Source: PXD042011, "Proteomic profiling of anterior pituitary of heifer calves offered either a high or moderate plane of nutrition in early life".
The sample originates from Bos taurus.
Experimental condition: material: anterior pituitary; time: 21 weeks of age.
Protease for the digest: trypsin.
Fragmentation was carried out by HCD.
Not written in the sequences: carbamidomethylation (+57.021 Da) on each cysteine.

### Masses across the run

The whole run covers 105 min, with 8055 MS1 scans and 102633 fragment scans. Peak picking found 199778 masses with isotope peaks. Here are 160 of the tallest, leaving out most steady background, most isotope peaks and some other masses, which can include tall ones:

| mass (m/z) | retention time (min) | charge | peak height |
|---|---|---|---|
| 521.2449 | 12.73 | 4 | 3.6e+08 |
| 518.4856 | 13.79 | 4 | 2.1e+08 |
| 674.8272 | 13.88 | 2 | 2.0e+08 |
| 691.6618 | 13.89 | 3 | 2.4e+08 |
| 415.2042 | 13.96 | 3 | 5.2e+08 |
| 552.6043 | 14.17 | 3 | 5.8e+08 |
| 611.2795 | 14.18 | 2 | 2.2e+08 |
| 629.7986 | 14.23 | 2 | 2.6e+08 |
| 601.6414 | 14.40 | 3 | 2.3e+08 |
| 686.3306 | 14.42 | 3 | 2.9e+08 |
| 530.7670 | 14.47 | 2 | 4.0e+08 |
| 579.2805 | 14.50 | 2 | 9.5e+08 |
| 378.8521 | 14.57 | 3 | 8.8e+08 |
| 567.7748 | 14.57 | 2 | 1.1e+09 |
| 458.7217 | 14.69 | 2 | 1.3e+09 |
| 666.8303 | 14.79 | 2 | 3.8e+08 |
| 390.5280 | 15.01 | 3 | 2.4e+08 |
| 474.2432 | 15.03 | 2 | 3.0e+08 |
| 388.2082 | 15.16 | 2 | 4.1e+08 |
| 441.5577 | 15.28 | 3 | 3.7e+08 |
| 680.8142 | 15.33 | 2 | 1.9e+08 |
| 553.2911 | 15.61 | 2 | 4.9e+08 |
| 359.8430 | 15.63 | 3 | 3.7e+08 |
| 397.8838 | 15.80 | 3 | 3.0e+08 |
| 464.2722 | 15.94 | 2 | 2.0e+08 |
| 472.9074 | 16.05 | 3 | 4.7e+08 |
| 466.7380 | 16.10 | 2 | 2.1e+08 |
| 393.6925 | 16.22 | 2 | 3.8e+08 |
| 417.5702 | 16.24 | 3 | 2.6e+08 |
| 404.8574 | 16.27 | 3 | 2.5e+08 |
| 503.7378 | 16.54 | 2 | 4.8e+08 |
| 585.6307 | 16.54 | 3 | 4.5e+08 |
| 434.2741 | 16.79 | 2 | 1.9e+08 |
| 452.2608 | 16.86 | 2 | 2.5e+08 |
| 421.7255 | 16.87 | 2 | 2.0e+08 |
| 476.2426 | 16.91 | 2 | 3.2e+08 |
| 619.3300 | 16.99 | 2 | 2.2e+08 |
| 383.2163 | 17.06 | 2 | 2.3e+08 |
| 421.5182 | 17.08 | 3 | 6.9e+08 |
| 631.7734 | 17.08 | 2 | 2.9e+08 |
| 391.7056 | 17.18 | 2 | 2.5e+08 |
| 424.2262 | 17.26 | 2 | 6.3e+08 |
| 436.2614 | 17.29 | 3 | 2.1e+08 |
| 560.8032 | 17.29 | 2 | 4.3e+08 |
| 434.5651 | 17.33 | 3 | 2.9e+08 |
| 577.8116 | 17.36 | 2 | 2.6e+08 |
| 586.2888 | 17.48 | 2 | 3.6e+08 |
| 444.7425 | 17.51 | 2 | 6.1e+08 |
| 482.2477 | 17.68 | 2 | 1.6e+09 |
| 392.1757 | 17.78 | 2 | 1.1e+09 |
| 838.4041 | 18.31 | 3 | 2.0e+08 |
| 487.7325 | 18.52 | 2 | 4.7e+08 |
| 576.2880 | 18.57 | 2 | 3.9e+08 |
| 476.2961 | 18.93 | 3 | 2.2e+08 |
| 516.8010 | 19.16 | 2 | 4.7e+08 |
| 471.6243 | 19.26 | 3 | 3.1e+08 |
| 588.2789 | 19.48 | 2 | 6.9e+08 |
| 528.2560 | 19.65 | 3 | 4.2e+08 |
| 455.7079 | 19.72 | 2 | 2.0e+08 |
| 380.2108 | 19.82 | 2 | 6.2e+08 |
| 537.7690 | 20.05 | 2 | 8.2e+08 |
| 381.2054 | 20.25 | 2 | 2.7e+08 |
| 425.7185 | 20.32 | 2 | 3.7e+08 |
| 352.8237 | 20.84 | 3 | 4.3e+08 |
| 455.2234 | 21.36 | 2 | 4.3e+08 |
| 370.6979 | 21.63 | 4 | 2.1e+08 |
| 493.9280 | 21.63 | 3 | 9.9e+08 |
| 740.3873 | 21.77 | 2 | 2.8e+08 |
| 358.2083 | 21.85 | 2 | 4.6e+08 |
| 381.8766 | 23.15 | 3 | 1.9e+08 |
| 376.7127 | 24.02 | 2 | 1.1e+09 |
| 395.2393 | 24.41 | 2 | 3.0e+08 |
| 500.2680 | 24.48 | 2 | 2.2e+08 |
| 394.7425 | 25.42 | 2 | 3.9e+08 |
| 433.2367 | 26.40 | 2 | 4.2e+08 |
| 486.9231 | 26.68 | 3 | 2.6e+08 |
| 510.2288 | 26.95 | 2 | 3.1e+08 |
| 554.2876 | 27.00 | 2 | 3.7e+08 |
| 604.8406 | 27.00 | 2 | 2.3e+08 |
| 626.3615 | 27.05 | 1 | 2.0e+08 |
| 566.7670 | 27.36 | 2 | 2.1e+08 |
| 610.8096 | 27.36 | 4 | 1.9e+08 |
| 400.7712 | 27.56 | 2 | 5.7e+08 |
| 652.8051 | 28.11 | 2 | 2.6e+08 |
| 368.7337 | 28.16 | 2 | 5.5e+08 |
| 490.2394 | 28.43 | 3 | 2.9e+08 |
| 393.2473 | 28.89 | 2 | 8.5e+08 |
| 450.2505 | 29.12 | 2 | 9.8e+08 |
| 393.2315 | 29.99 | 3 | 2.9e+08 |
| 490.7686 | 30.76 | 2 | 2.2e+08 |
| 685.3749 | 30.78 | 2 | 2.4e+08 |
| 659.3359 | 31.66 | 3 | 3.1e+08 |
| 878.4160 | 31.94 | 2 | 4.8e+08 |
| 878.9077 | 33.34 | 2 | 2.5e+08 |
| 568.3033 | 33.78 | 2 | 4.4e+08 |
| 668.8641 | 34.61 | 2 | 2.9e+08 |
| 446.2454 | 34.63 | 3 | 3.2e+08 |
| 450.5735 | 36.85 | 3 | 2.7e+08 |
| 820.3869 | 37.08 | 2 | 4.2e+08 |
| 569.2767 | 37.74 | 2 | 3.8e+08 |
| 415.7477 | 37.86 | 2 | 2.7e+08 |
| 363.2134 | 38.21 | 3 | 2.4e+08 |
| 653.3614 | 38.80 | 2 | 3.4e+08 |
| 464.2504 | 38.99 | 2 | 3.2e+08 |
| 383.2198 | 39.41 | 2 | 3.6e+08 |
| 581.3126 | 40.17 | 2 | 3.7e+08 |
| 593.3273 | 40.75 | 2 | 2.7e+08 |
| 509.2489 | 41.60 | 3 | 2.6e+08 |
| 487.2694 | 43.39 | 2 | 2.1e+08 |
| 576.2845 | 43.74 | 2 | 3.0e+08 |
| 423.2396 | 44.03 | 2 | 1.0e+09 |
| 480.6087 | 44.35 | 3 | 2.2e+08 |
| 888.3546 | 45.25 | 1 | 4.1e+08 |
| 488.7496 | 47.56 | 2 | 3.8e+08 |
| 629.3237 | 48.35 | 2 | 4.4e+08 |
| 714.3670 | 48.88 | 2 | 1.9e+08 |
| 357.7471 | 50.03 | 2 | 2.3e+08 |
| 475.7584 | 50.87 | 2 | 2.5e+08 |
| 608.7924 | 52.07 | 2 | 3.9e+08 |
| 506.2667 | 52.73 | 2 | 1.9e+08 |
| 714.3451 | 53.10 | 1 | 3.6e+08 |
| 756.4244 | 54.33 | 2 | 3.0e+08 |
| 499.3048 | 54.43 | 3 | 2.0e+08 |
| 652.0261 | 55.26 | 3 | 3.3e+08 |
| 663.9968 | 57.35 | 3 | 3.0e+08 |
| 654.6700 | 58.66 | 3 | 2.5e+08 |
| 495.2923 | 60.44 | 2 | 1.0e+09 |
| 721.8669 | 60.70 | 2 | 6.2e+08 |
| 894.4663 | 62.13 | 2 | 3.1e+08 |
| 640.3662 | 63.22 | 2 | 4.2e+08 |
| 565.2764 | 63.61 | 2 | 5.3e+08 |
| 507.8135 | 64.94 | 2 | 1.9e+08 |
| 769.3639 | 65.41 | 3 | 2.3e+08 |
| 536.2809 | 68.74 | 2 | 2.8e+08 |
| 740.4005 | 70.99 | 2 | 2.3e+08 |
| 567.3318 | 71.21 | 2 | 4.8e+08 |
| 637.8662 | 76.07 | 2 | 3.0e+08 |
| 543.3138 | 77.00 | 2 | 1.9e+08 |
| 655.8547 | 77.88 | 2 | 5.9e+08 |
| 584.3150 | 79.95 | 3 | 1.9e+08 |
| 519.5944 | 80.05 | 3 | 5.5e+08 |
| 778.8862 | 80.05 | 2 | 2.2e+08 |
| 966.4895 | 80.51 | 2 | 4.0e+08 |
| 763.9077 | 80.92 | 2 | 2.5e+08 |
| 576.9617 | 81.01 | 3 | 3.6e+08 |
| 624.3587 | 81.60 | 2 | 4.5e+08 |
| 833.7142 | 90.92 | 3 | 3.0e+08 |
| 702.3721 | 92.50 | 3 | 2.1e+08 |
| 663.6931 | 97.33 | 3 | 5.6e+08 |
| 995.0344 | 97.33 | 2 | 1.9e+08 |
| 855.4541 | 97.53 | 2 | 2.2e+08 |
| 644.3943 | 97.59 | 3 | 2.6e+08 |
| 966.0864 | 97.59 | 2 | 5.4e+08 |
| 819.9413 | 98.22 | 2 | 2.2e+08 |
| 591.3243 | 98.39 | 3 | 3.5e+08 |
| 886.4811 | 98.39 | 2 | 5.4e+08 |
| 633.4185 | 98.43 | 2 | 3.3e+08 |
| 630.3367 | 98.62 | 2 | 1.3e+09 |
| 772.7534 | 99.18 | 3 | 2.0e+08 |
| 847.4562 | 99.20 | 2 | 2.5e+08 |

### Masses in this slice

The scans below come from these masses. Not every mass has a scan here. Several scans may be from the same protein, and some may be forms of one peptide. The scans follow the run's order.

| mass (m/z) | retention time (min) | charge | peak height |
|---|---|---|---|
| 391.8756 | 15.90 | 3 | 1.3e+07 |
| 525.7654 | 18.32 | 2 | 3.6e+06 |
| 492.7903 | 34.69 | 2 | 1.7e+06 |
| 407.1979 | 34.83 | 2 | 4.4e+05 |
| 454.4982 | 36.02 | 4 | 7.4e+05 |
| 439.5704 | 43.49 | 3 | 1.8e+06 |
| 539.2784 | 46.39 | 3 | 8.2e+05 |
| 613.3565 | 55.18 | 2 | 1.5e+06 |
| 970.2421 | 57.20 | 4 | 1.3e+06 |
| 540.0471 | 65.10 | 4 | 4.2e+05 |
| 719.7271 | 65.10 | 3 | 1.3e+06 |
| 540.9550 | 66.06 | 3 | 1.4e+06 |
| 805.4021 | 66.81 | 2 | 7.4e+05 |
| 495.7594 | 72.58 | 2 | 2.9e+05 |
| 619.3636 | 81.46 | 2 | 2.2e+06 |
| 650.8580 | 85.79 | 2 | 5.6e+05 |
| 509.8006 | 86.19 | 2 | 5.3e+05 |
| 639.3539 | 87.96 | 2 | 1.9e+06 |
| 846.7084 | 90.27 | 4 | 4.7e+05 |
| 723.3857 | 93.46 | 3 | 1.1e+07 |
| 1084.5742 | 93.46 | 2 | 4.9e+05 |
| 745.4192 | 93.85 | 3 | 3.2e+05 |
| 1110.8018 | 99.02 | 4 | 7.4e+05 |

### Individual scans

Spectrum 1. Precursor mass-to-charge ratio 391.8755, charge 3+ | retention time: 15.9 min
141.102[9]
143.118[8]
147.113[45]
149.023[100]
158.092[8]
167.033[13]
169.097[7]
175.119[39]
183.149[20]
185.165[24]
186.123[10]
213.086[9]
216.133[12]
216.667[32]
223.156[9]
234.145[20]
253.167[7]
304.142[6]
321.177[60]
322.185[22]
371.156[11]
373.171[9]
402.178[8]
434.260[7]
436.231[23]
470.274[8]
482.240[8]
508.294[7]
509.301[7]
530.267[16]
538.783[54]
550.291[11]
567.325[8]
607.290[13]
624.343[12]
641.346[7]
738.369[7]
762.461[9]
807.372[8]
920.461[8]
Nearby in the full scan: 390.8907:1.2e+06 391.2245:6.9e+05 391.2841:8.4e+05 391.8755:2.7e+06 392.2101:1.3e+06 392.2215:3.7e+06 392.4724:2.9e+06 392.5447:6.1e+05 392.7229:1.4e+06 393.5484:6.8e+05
Labelled peaks:
158.092	y1-NH3
175.119	y1
183.149	a2
322.185	y2
436.231	y3
470.274	LRAE internal
482.240	y8 2+
530.267	y9-NH3 2+
538.783	y9 2+
550.291	b5-NH3
567.325	b5
607.290	y5
624.343	b6
807.372	y7
Call: PLRAEGNNFR (very strong)

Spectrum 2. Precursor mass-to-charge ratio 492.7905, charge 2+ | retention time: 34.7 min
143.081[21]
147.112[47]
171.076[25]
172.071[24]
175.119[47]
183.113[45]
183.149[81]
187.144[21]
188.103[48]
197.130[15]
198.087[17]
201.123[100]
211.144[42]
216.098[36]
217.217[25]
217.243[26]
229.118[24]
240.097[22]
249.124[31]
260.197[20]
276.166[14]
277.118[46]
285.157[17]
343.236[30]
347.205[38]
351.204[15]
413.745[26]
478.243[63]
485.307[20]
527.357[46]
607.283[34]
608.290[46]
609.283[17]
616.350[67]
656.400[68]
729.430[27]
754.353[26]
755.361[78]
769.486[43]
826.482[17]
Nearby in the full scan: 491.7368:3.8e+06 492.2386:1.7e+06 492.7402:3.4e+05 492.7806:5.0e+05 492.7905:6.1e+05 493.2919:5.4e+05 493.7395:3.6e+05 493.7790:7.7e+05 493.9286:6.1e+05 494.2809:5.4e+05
Labelled peaks:
147.112	y1
188.103	a2
198.087	b2-H2O
216.098	b2
260.197	y2
527.357	y5
656.400	y6
769.486	y7
Call: NTIEGPIIK (very strong)
Another precursor seems to contribute: EVFEMATR/2 at m/z 491.74, with y1 175.119, b2 229.118, y2 276.166, y3 347.205, y4 478.243, y5 607.283, y6 754.353

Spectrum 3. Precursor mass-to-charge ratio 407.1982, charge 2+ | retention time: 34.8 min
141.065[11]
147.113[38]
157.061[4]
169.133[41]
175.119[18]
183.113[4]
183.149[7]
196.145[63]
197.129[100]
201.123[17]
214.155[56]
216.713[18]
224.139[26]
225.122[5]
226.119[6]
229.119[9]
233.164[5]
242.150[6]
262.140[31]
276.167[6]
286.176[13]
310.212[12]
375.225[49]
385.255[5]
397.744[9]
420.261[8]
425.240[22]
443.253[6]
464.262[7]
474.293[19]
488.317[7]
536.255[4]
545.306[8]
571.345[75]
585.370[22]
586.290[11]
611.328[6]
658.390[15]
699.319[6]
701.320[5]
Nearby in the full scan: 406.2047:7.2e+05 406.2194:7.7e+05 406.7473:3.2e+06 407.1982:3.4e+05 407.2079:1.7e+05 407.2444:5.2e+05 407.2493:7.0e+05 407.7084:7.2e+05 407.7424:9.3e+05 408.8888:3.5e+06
Labelled peaks:
175.119	y1
464.262	y4
611.328	y5
Call: SDFAAFR (strong)

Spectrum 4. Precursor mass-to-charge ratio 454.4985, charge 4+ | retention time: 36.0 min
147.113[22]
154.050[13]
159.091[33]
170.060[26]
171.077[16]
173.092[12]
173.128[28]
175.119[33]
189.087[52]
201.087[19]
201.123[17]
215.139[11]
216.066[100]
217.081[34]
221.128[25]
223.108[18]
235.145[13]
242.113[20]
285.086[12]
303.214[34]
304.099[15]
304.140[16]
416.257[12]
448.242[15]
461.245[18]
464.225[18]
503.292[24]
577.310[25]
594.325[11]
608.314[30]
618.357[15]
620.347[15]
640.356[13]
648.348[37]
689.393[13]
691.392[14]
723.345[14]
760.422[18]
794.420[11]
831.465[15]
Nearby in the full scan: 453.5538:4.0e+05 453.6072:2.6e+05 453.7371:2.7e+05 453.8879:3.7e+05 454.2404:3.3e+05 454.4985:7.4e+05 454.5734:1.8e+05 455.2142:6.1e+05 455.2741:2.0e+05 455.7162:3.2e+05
Labelled peaks:
175.119	y1
416.257	y4
448.242	y9 2+
464.225	b4
503.292	y5
577.310	b5
640.356	y6
648.348	b6
794.420	y8
Call: YRSGLAASLTGPHSIAGR at M+1 (very strong)

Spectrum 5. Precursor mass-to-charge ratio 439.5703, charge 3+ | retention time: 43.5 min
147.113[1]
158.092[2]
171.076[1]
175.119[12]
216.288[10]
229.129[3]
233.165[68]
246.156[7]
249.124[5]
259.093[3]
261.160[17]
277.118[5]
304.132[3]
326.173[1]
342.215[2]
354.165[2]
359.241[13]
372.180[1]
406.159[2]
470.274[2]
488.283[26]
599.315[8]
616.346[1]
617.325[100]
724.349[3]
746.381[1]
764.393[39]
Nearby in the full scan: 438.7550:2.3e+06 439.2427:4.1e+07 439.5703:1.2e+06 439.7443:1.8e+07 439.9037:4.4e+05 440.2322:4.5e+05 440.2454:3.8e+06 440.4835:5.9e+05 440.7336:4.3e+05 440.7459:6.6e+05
Labelled peaks:
158.092	y1-NH3
175.119	y1
229.129	y2-NH3
246.156	y2
259.093	EE internal
342.215	y3-NH3
359.241	y3
470.274	y4-H2O
488.283	y4
599.315	y5-H2O
617.325	y5
Call: (pyro)-QQKKFGEEIAR (strong); (pyro)-QQKKGFEEIAR (very weak)
The order of two neighbouring residues is in doubt.

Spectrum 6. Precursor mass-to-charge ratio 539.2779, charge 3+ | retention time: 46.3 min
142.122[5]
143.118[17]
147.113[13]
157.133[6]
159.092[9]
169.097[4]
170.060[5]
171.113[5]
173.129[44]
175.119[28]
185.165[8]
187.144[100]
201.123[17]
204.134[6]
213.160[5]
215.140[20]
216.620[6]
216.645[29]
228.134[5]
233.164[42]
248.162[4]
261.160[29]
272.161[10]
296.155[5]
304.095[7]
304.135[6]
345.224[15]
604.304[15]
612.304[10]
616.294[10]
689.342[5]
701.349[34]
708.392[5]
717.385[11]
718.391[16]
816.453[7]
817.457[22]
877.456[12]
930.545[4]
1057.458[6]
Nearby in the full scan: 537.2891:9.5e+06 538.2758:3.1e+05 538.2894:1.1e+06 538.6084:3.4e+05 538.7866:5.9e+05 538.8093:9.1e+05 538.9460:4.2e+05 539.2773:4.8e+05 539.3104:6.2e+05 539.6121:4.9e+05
Labelled peaks: no ion series assigned
Call: no reliable match

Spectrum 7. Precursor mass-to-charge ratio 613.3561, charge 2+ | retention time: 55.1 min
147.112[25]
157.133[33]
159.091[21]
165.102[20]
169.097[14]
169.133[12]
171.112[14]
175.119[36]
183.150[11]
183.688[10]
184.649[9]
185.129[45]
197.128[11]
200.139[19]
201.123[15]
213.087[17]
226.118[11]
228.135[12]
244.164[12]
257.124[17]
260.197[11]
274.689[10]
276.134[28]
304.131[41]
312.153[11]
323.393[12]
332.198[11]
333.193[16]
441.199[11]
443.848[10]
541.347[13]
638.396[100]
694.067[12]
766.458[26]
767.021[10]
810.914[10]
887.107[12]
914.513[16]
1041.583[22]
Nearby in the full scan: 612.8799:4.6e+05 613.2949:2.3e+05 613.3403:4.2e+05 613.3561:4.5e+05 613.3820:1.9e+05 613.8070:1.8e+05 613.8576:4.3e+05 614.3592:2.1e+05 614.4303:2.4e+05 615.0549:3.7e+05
Labelled peaks:
157.133	a2
175.119	y1
185.129	b2
332.198	b3
541.347	y5
638.396	y6
766.458	y7
1041.583	y9
Call: AIFQQPPIGVR (very strong)

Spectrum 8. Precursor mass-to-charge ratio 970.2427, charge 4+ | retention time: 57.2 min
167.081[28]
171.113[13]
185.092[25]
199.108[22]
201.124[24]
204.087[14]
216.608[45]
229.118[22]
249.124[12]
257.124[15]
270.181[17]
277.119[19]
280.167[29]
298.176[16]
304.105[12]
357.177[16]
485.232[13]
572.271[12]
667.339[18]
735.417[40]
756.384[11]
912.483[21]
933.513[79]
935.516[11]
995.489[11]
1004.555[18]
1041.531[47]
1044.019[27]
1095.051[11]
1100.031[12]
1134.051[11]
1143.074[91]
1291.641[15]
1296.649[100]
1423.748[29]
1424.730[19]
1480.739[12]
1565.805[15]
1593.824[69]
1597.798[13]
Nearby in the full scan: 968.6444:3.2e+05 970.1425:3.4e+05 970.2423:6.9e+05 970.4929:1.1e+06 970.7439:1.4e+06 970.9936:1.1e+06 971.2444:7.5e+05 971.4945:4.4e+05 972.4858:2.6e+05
Labelled peaks:
167.081	PS-H2O internal
171.113	PT-CO internal
185.092	PS internal
199.108	PT internal
201.124	a2
229.118	b2
257.124	QQ internal
280.167	PSI-H2O internal
298.176	PSI internal
357.177	b3
485.232	b4
572.271	b5
667.339	b6-H2O
735.417	y7
756.384	b7
912.483	b8
933.513	y9
995.489	y20 2+
1004.555	y10
1041.531	b9
1044.019	y21 2+
1134.051	y23-H2O 2+
1143.074	y23 2+
1291.641	y26 2+
1296.649	b12
1423.748	y15
1480.739	b14
1593.824	b15
1597.798	y17
Call: DLQQSIAREPSAPSIPTPTYQSSPAGGHAPTPPTPAPR (strong)

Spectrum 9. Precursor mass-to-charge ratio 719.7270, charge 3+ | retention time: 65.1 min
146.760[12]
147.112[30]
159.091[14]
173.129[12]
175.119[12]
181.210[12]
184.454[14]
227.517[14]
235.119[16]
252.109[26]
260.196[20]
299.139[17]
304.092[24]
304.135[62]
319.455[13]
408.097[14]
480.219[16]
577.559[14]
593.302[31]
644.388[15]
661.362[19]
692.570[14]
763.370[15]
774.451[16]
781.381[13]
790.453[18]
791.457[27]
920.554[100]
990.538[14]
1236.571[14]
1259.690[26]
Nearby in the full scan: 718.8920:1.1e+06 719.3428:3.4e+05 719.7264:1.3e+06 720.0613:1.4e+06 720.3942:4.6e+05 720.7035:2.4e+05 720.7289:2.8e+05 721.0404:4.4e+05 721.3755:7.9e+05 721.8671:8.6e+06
Labelled peaks:
147.112	y1
252.109	b2
260.196	y2
480.219	b4
593.302	b5
661.362	PHIEAL internal
763.370	b7-H2O
781.381	b7
920.554	y8
Call: HNIDISTTQQVPHIEALLK (strong)

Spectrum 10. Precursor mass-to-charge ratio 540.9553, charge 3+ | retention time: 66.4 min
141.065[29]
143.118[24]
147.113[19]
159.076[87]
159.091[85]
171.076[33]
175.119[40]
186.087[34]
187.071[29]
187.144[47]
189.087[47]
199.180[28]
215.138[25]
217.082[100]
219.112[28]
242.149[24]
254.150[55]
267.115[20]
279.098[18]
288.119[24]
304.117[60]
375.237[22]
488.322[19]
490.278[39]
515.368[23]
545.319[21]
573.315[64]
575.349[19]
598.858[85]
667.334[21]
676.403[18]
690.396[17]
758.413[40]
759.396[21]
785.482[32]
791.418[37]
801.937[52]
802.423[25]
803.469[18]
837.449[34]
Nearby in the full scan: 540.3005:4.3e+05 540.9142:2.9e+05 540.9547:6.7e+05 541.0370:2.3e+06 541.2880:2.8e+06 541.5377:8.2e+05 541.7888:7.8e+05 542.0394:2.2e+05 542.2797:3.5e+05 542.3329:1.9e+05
Labelled peaks:
159.091	imm W
175.119	y1
288.119	ADT internal
304.117	DTS internal
375.237	y3
488.322	y4
545.319	a5
573.315	b5
575.349	y5
676.403	y6
759.396	b6
791.418	y7
Call: RTFPAWADTSILSR (very strong)

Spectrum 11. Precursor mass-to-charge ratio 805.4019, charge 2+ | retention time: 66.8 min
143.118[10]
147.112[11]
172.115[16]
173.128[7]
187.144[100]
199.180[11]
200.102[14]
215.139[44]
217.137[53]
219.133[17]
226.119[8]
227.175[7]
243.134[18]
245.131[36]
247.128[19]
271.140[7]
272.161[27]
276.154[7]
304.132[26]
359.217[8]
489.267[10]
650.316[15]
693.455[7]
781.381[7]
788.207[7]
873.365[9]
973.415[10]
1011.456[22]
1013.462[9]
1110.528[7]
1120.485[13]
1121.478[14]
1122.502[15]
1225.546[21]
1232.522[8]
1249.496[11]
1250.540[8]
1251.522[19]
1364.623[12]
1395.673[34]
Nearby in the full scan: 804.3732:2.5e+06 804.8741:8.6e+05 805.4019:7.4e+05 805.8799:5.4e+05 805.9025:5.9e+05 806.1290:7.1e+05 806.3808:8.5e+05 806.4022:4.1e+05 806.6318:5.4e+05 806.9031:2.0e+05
Labelled peaks:
147.112	y1
187.144	a2
215.139	b2
272.161	b3
489.267	y4
781.381	y6
1011.456	y8
1110.528	y9
1225.546	y10
1395.673	y12
Call: TIGLDVTEYEDNLK (very strong)

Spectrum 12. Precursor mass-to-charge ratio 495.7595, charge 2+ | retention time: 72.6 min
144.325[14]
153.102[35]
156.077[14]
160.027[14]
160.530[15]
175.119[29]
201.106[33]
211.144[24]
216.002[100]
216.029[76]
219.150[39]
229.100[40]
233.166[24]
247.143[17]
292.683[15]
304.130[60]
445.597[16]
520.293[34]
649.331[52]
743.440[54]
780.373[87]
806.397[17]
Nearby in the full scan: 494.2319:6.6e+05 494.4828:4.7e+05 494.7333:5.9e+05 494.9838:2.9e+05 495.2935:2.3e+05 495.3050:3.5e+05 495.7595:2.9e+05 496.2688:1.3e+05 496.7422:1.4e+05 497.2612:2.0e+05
Labelled peaks:
175.119	y1
211.144	b2
520.293	y4
649.331	y5
780.373	y6
Call: LPMEMTIR (very strong)

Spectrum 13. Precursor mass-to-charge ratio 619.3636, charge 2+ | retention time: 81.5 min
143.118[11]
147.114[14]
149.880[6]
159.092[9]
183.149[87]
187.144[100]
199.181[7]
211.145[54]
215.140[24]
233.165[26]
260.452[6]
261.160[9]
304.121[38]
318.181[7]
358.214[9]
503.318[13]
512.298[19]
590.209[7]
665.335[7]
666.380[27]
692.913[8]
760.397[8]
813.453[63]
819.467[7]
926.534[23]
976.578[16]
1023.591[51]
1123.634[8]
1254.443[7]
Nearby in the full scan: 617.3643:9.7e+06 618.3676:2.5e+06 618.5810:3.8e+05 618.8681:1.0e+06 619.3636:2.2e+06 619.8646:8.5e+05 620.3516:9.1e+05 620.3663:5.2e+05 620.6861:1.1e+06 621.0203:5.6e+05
Labelled peaks:
147.114	y1
183.149	LP-CO internal
187.144	a2
211.145	LP internal
215.140	b2
233.165	LF-CO internal
261.160	LF internal
358.214	PLF internal
503.318	y5
512.298	y9 2+
665.335	PLFYGS internal
666.380	y6
813.453	y7
926.534	y8
1023.591	y9
Call: TLPLFYGSIVK (very strong)

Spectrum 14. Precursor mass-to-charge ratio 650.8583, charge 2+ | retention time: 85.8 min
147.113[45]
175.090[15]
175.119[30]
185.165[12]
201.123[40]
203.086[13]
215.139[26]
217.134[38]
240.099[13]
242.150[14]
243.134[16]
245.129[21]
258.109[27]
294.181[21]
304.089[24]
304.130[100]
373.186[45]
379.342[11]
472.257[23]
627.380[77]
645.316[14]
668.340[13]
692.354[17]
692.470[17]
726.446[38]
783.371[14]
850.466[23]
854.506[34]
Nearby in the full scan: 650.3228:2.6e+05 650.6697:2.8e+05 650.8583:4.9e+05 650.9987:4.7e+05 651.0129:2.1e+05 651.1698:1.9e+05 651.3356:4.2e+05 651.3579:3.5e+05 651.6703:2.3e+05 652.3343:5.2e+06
Labelled peaks:
175.090	a2
175.119	y1
203.086	b2
373.186	PFQ internal
472.257	PFQV internal
627.380	y5
726.446	y6
854.506	y7
Call: MAPFQVPEILR (very strong)

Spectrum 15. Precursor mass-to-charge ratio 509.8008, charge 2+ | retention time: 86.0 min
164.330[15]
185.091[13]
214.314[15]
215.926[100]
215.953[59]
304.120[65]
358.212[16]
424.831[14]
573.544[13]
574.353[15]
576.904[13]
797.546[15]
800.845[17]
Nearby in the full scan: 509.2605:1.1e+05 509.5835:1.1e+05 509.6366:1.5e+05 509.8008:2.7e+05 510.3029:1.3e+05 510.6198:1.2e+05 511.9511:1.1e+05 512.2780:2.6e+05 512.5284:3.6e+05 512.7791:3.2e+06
Labelled peaks:
185.091	b2
574.353	y5
Call: (ac)-AAFISVQLK (strong)

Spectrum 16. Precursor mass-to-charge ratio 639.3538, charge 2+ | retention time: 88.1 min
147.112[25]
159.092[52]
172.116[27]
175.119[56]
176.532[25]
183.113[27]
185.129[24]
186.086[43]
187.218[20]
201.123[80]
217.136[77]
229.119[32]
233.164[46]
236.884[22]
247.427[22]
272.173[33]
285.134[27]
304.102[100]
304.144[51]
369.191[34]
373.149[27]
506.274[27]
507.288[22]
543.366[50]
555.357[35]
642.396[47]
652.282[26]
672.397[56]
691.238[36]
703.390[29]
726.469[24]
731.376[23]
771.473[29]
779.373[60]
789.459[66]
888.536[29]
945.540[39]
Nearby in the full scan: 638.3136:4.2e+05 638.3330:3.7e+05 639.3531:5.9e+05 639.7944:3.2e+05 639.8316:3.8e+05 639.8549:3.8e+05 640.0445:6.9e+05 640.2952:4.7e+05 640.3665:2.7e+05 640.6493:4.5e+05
Labelled peaks:
175.119	y1
186.086	b2
272.173	y2
373.149	b4-NH3
555.357	y5
642.396	y6
789.459	y7
888.536	y8
945.540	y9
Call: ANFGVFSVLAPR (very strong)

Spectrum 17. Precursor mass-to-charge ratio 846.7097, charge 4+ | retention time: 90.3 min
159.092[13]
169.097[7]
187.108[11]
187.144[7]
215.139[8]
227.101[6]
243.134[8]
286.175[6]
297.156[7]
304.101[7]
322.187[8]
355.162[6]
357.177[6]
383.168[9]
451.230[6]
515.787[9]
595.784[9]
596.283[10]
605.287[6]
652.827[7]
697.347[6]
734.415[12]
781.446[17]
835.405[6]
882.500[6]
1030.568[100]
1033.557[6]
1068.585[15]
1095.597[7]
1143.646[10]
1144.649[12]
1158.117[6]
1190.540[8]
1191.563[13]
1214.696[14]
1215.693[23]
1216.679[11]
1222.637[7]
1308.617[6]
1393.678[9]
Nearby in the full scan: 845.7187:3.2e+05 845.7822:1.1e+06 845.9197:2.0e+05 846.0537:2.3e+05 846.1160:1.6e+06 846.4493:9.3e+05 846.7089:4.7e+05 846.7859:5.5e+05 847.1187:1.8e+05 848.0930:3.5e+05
Labelled peaks:
159.092	imm W
781.446	b7
882.500	b8
1068.585	b9
1158.117	y22 2+
Call: LPDRLSVTWPEGDELLPNEIRPAGTPIGALR at M+1 (weak)

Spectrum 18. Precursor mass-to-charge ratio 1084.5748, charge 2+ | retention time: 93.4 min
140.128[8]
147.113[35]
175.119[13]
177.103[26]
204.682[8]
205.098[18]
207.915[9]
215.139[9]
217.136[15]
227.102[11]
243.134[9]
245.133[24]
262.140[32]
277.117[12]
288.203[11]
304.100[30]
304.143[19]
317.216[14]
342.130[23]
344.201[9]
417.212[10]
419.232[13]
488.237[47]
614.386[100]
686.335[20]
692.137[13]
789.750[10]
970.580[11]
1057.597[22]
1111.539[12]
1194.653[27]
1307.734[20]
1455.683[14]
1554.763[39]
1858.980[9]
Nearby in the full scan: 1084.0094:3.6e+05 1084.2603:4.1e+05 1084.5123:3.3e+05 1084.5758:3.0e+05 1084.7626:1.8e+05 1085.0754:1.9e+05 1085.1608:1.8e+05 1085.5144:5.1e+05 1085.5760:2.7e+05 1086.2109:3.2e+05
Labelled peaks:
147.113	y1
217.136	a2
245.133	b2
317.216	y3
344.201	b3
614.386	y6
970.580	y9
1057.597	y10
1111.539	b10
1194.653	y11
1307.734	y12
1455.683	b13
1554.763	b14
Call: MLVSSEDVLHSWAVPSLGLK (very strong)

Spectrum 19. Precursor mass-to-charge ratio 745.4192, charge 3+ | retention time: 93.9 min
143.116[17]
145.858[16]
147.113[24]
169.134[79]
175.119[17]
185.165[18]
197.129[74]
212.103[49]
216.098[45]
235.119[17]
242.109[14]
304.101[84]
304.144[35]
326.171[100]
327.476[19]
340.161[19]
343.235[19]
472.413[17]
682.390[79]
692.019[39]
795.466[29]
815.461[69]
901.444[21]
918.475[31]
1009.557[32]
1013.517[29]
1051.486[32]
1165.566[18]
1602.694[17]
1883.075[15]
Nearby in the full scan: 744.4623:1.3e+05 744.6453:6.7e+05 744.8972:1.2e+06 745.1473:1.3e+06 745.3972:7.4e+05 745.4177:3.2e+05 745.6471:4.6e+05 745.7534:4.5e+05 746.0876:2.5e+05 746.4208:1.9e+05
Labelled peaks:
147.113	y1
216.098	b2
340.161	PNQ internal
343.235	y3
682.390	y6
795.466	y7
1009.557	y9
1013.517	b9
Call: TNILNSEQIIVDVLPNQPVK (strong)

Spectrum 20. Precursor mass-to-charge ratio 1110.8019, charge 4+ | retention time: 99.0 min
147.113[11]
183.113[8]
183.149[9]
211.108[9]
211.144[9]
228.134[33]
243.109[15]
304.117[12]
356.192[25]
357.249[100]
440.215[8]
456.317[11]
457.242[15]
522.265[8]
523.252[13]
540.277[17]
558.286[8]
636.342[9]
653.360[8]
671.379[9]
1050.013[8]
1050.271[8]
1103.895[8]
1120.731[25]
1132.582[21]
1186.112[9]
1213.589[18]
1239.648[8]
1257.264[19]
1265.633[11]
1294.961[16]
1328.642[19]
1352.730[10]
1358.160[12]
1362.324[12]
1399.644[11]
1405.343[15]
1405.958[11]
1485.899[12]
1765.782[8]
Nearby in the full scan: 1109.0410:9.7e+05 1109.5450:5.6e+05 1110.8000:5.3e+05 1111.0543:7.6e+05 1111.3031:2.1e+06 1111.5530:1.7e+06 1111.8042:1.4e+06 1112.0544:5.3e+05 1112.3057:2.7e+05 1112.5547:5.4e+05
Labelled peaks:
147.113	y1
183.149	PI-CO internal
211.108	b2-NH3
211.144	PI internal
228.134	b2
243.109	NQ internal
356.192	b3
357.249	y3
440.215	b4-NH3
456.317	y4
457.242	b4
540.277	b5-H2O
558.286	b5
653.360	b6-H2O
671.379	b6
1120.731	y10
1132.582	b10
1213.589	y32 3+
1257.264	y33 3+
1265.633	y22 2+
1294.961	y34 3+
1328.642	y35 3+
1358.160	y24 2+
1362.324	y36 3+
1485.899	y13
1765.782	b31 2+
Call: LNQTTLMSSRPGLYYGQCSEICGSNHSFMPIVLELVPLK (strong)

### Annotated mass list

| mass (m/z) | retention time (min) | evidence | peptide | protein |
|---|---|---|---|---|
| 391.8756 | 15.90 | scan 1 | PLRAEGNNFR | PDCD6IP |
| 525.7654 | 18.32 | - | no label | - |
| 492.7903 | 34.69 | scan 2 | NTIEGPIIK | SMCHD1 |
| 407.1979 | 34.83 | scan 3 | SDFAAFR | SMCHD1 |
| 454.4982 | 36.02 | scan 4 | YRSGLAASLTGPHSIAGR at M+1 | SOD3 |
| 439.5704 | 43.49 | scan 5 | (pyro)-QQKKFGEEIAR | PDCD6IP |
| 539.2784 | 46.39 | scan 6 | no label | - |
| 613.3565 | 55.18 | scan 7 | AIFQQPPIGVR | DHX30 |
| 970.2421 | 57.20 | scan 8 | DLQQSIAREPSAPSIPTPTYQSSPAGGHAPTPPTPAPR | PDCD6IP |
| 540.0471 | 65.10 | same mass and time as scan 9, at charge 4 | HNIDISTTQQVPHIEALLK | SMCHD1 |
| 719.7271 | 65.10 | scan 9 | HNIDISTTQQVPHIEALLK | SMCHD1 |
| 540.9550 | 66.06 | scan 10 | RTFPAWADTSILSR | ALDH6A1 |
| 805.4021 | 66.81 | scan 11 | TIGLDVTEYEDNLK | ETFDH |
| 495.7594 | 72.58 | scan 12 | LPMEMTIR | MT-CO2 |
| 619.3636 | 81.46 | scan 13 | TLPLFYGSIVK | SMCHD1 |
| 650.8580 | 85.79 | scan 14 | MAPFQVPEILR | DHX30 |
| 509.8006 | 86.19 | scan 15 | (ac)-AAFISVQLK | PDCD6IP |
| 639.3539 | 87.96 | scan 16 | ANFGVFSVLAPR | SMCHD1 |
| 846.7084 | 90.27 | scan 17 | LPDRLSVTWPEGDELLPNEIRPAGTPIGALR at M+1 (uncertain) | SMCHD1, if the peptide is right |
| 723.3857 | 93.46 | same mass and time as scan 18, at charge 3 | MLVSSEDVLHSWAVPSLGLK | MT-CO2 |
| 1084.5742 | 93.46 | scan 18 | MLVSSEDVLHSWAVPSLGLK | MT-CO2 |
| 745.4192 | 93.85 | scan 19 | TNILNSEQIIVDVLPNQPVK | SMCHD1 |
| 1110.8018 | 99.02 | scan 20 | LNQTTLMSSRPGLYYGQCSEICGSNHSFMPIVLELVPLK | MT-CO2 |

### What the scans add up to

- Scans 1, 5, 8 and 15: 4 peptides of Programmed cell death 6-interacting protein (PDCD6IP, E1BKM4). These scans cover residues 2-10, 271-281, 492-501 and 713-750 of its 880 residues.
- Scans 2, 3, 9, 13, 16 and 19: 6 peptides of Structural maintenance of chromosomes flexible hinge domain-containing protein 1 (SMCHD1, A0AAA9RTW0). These scans cover residues 48-54, 617-627, 1322-1333, 1347-1355, 1468-1487 and 1671-1689 of its 2007 residues. Scan 17 may belong here too.
- Scans 7 and 14: 2 peptides of ATP-dependent RNA helicase DHX30 (DHX30, Q2NKY8). These scans cover residues 741-751 and 829-839 of its 1220 residues.
- Scans 12, 18 and 20: 3 peptides of Cytochrome c oxidase subunit 2 (MT-CO2, P68530). These scans cover residues 144-171 and 179-217 of its 227 residues.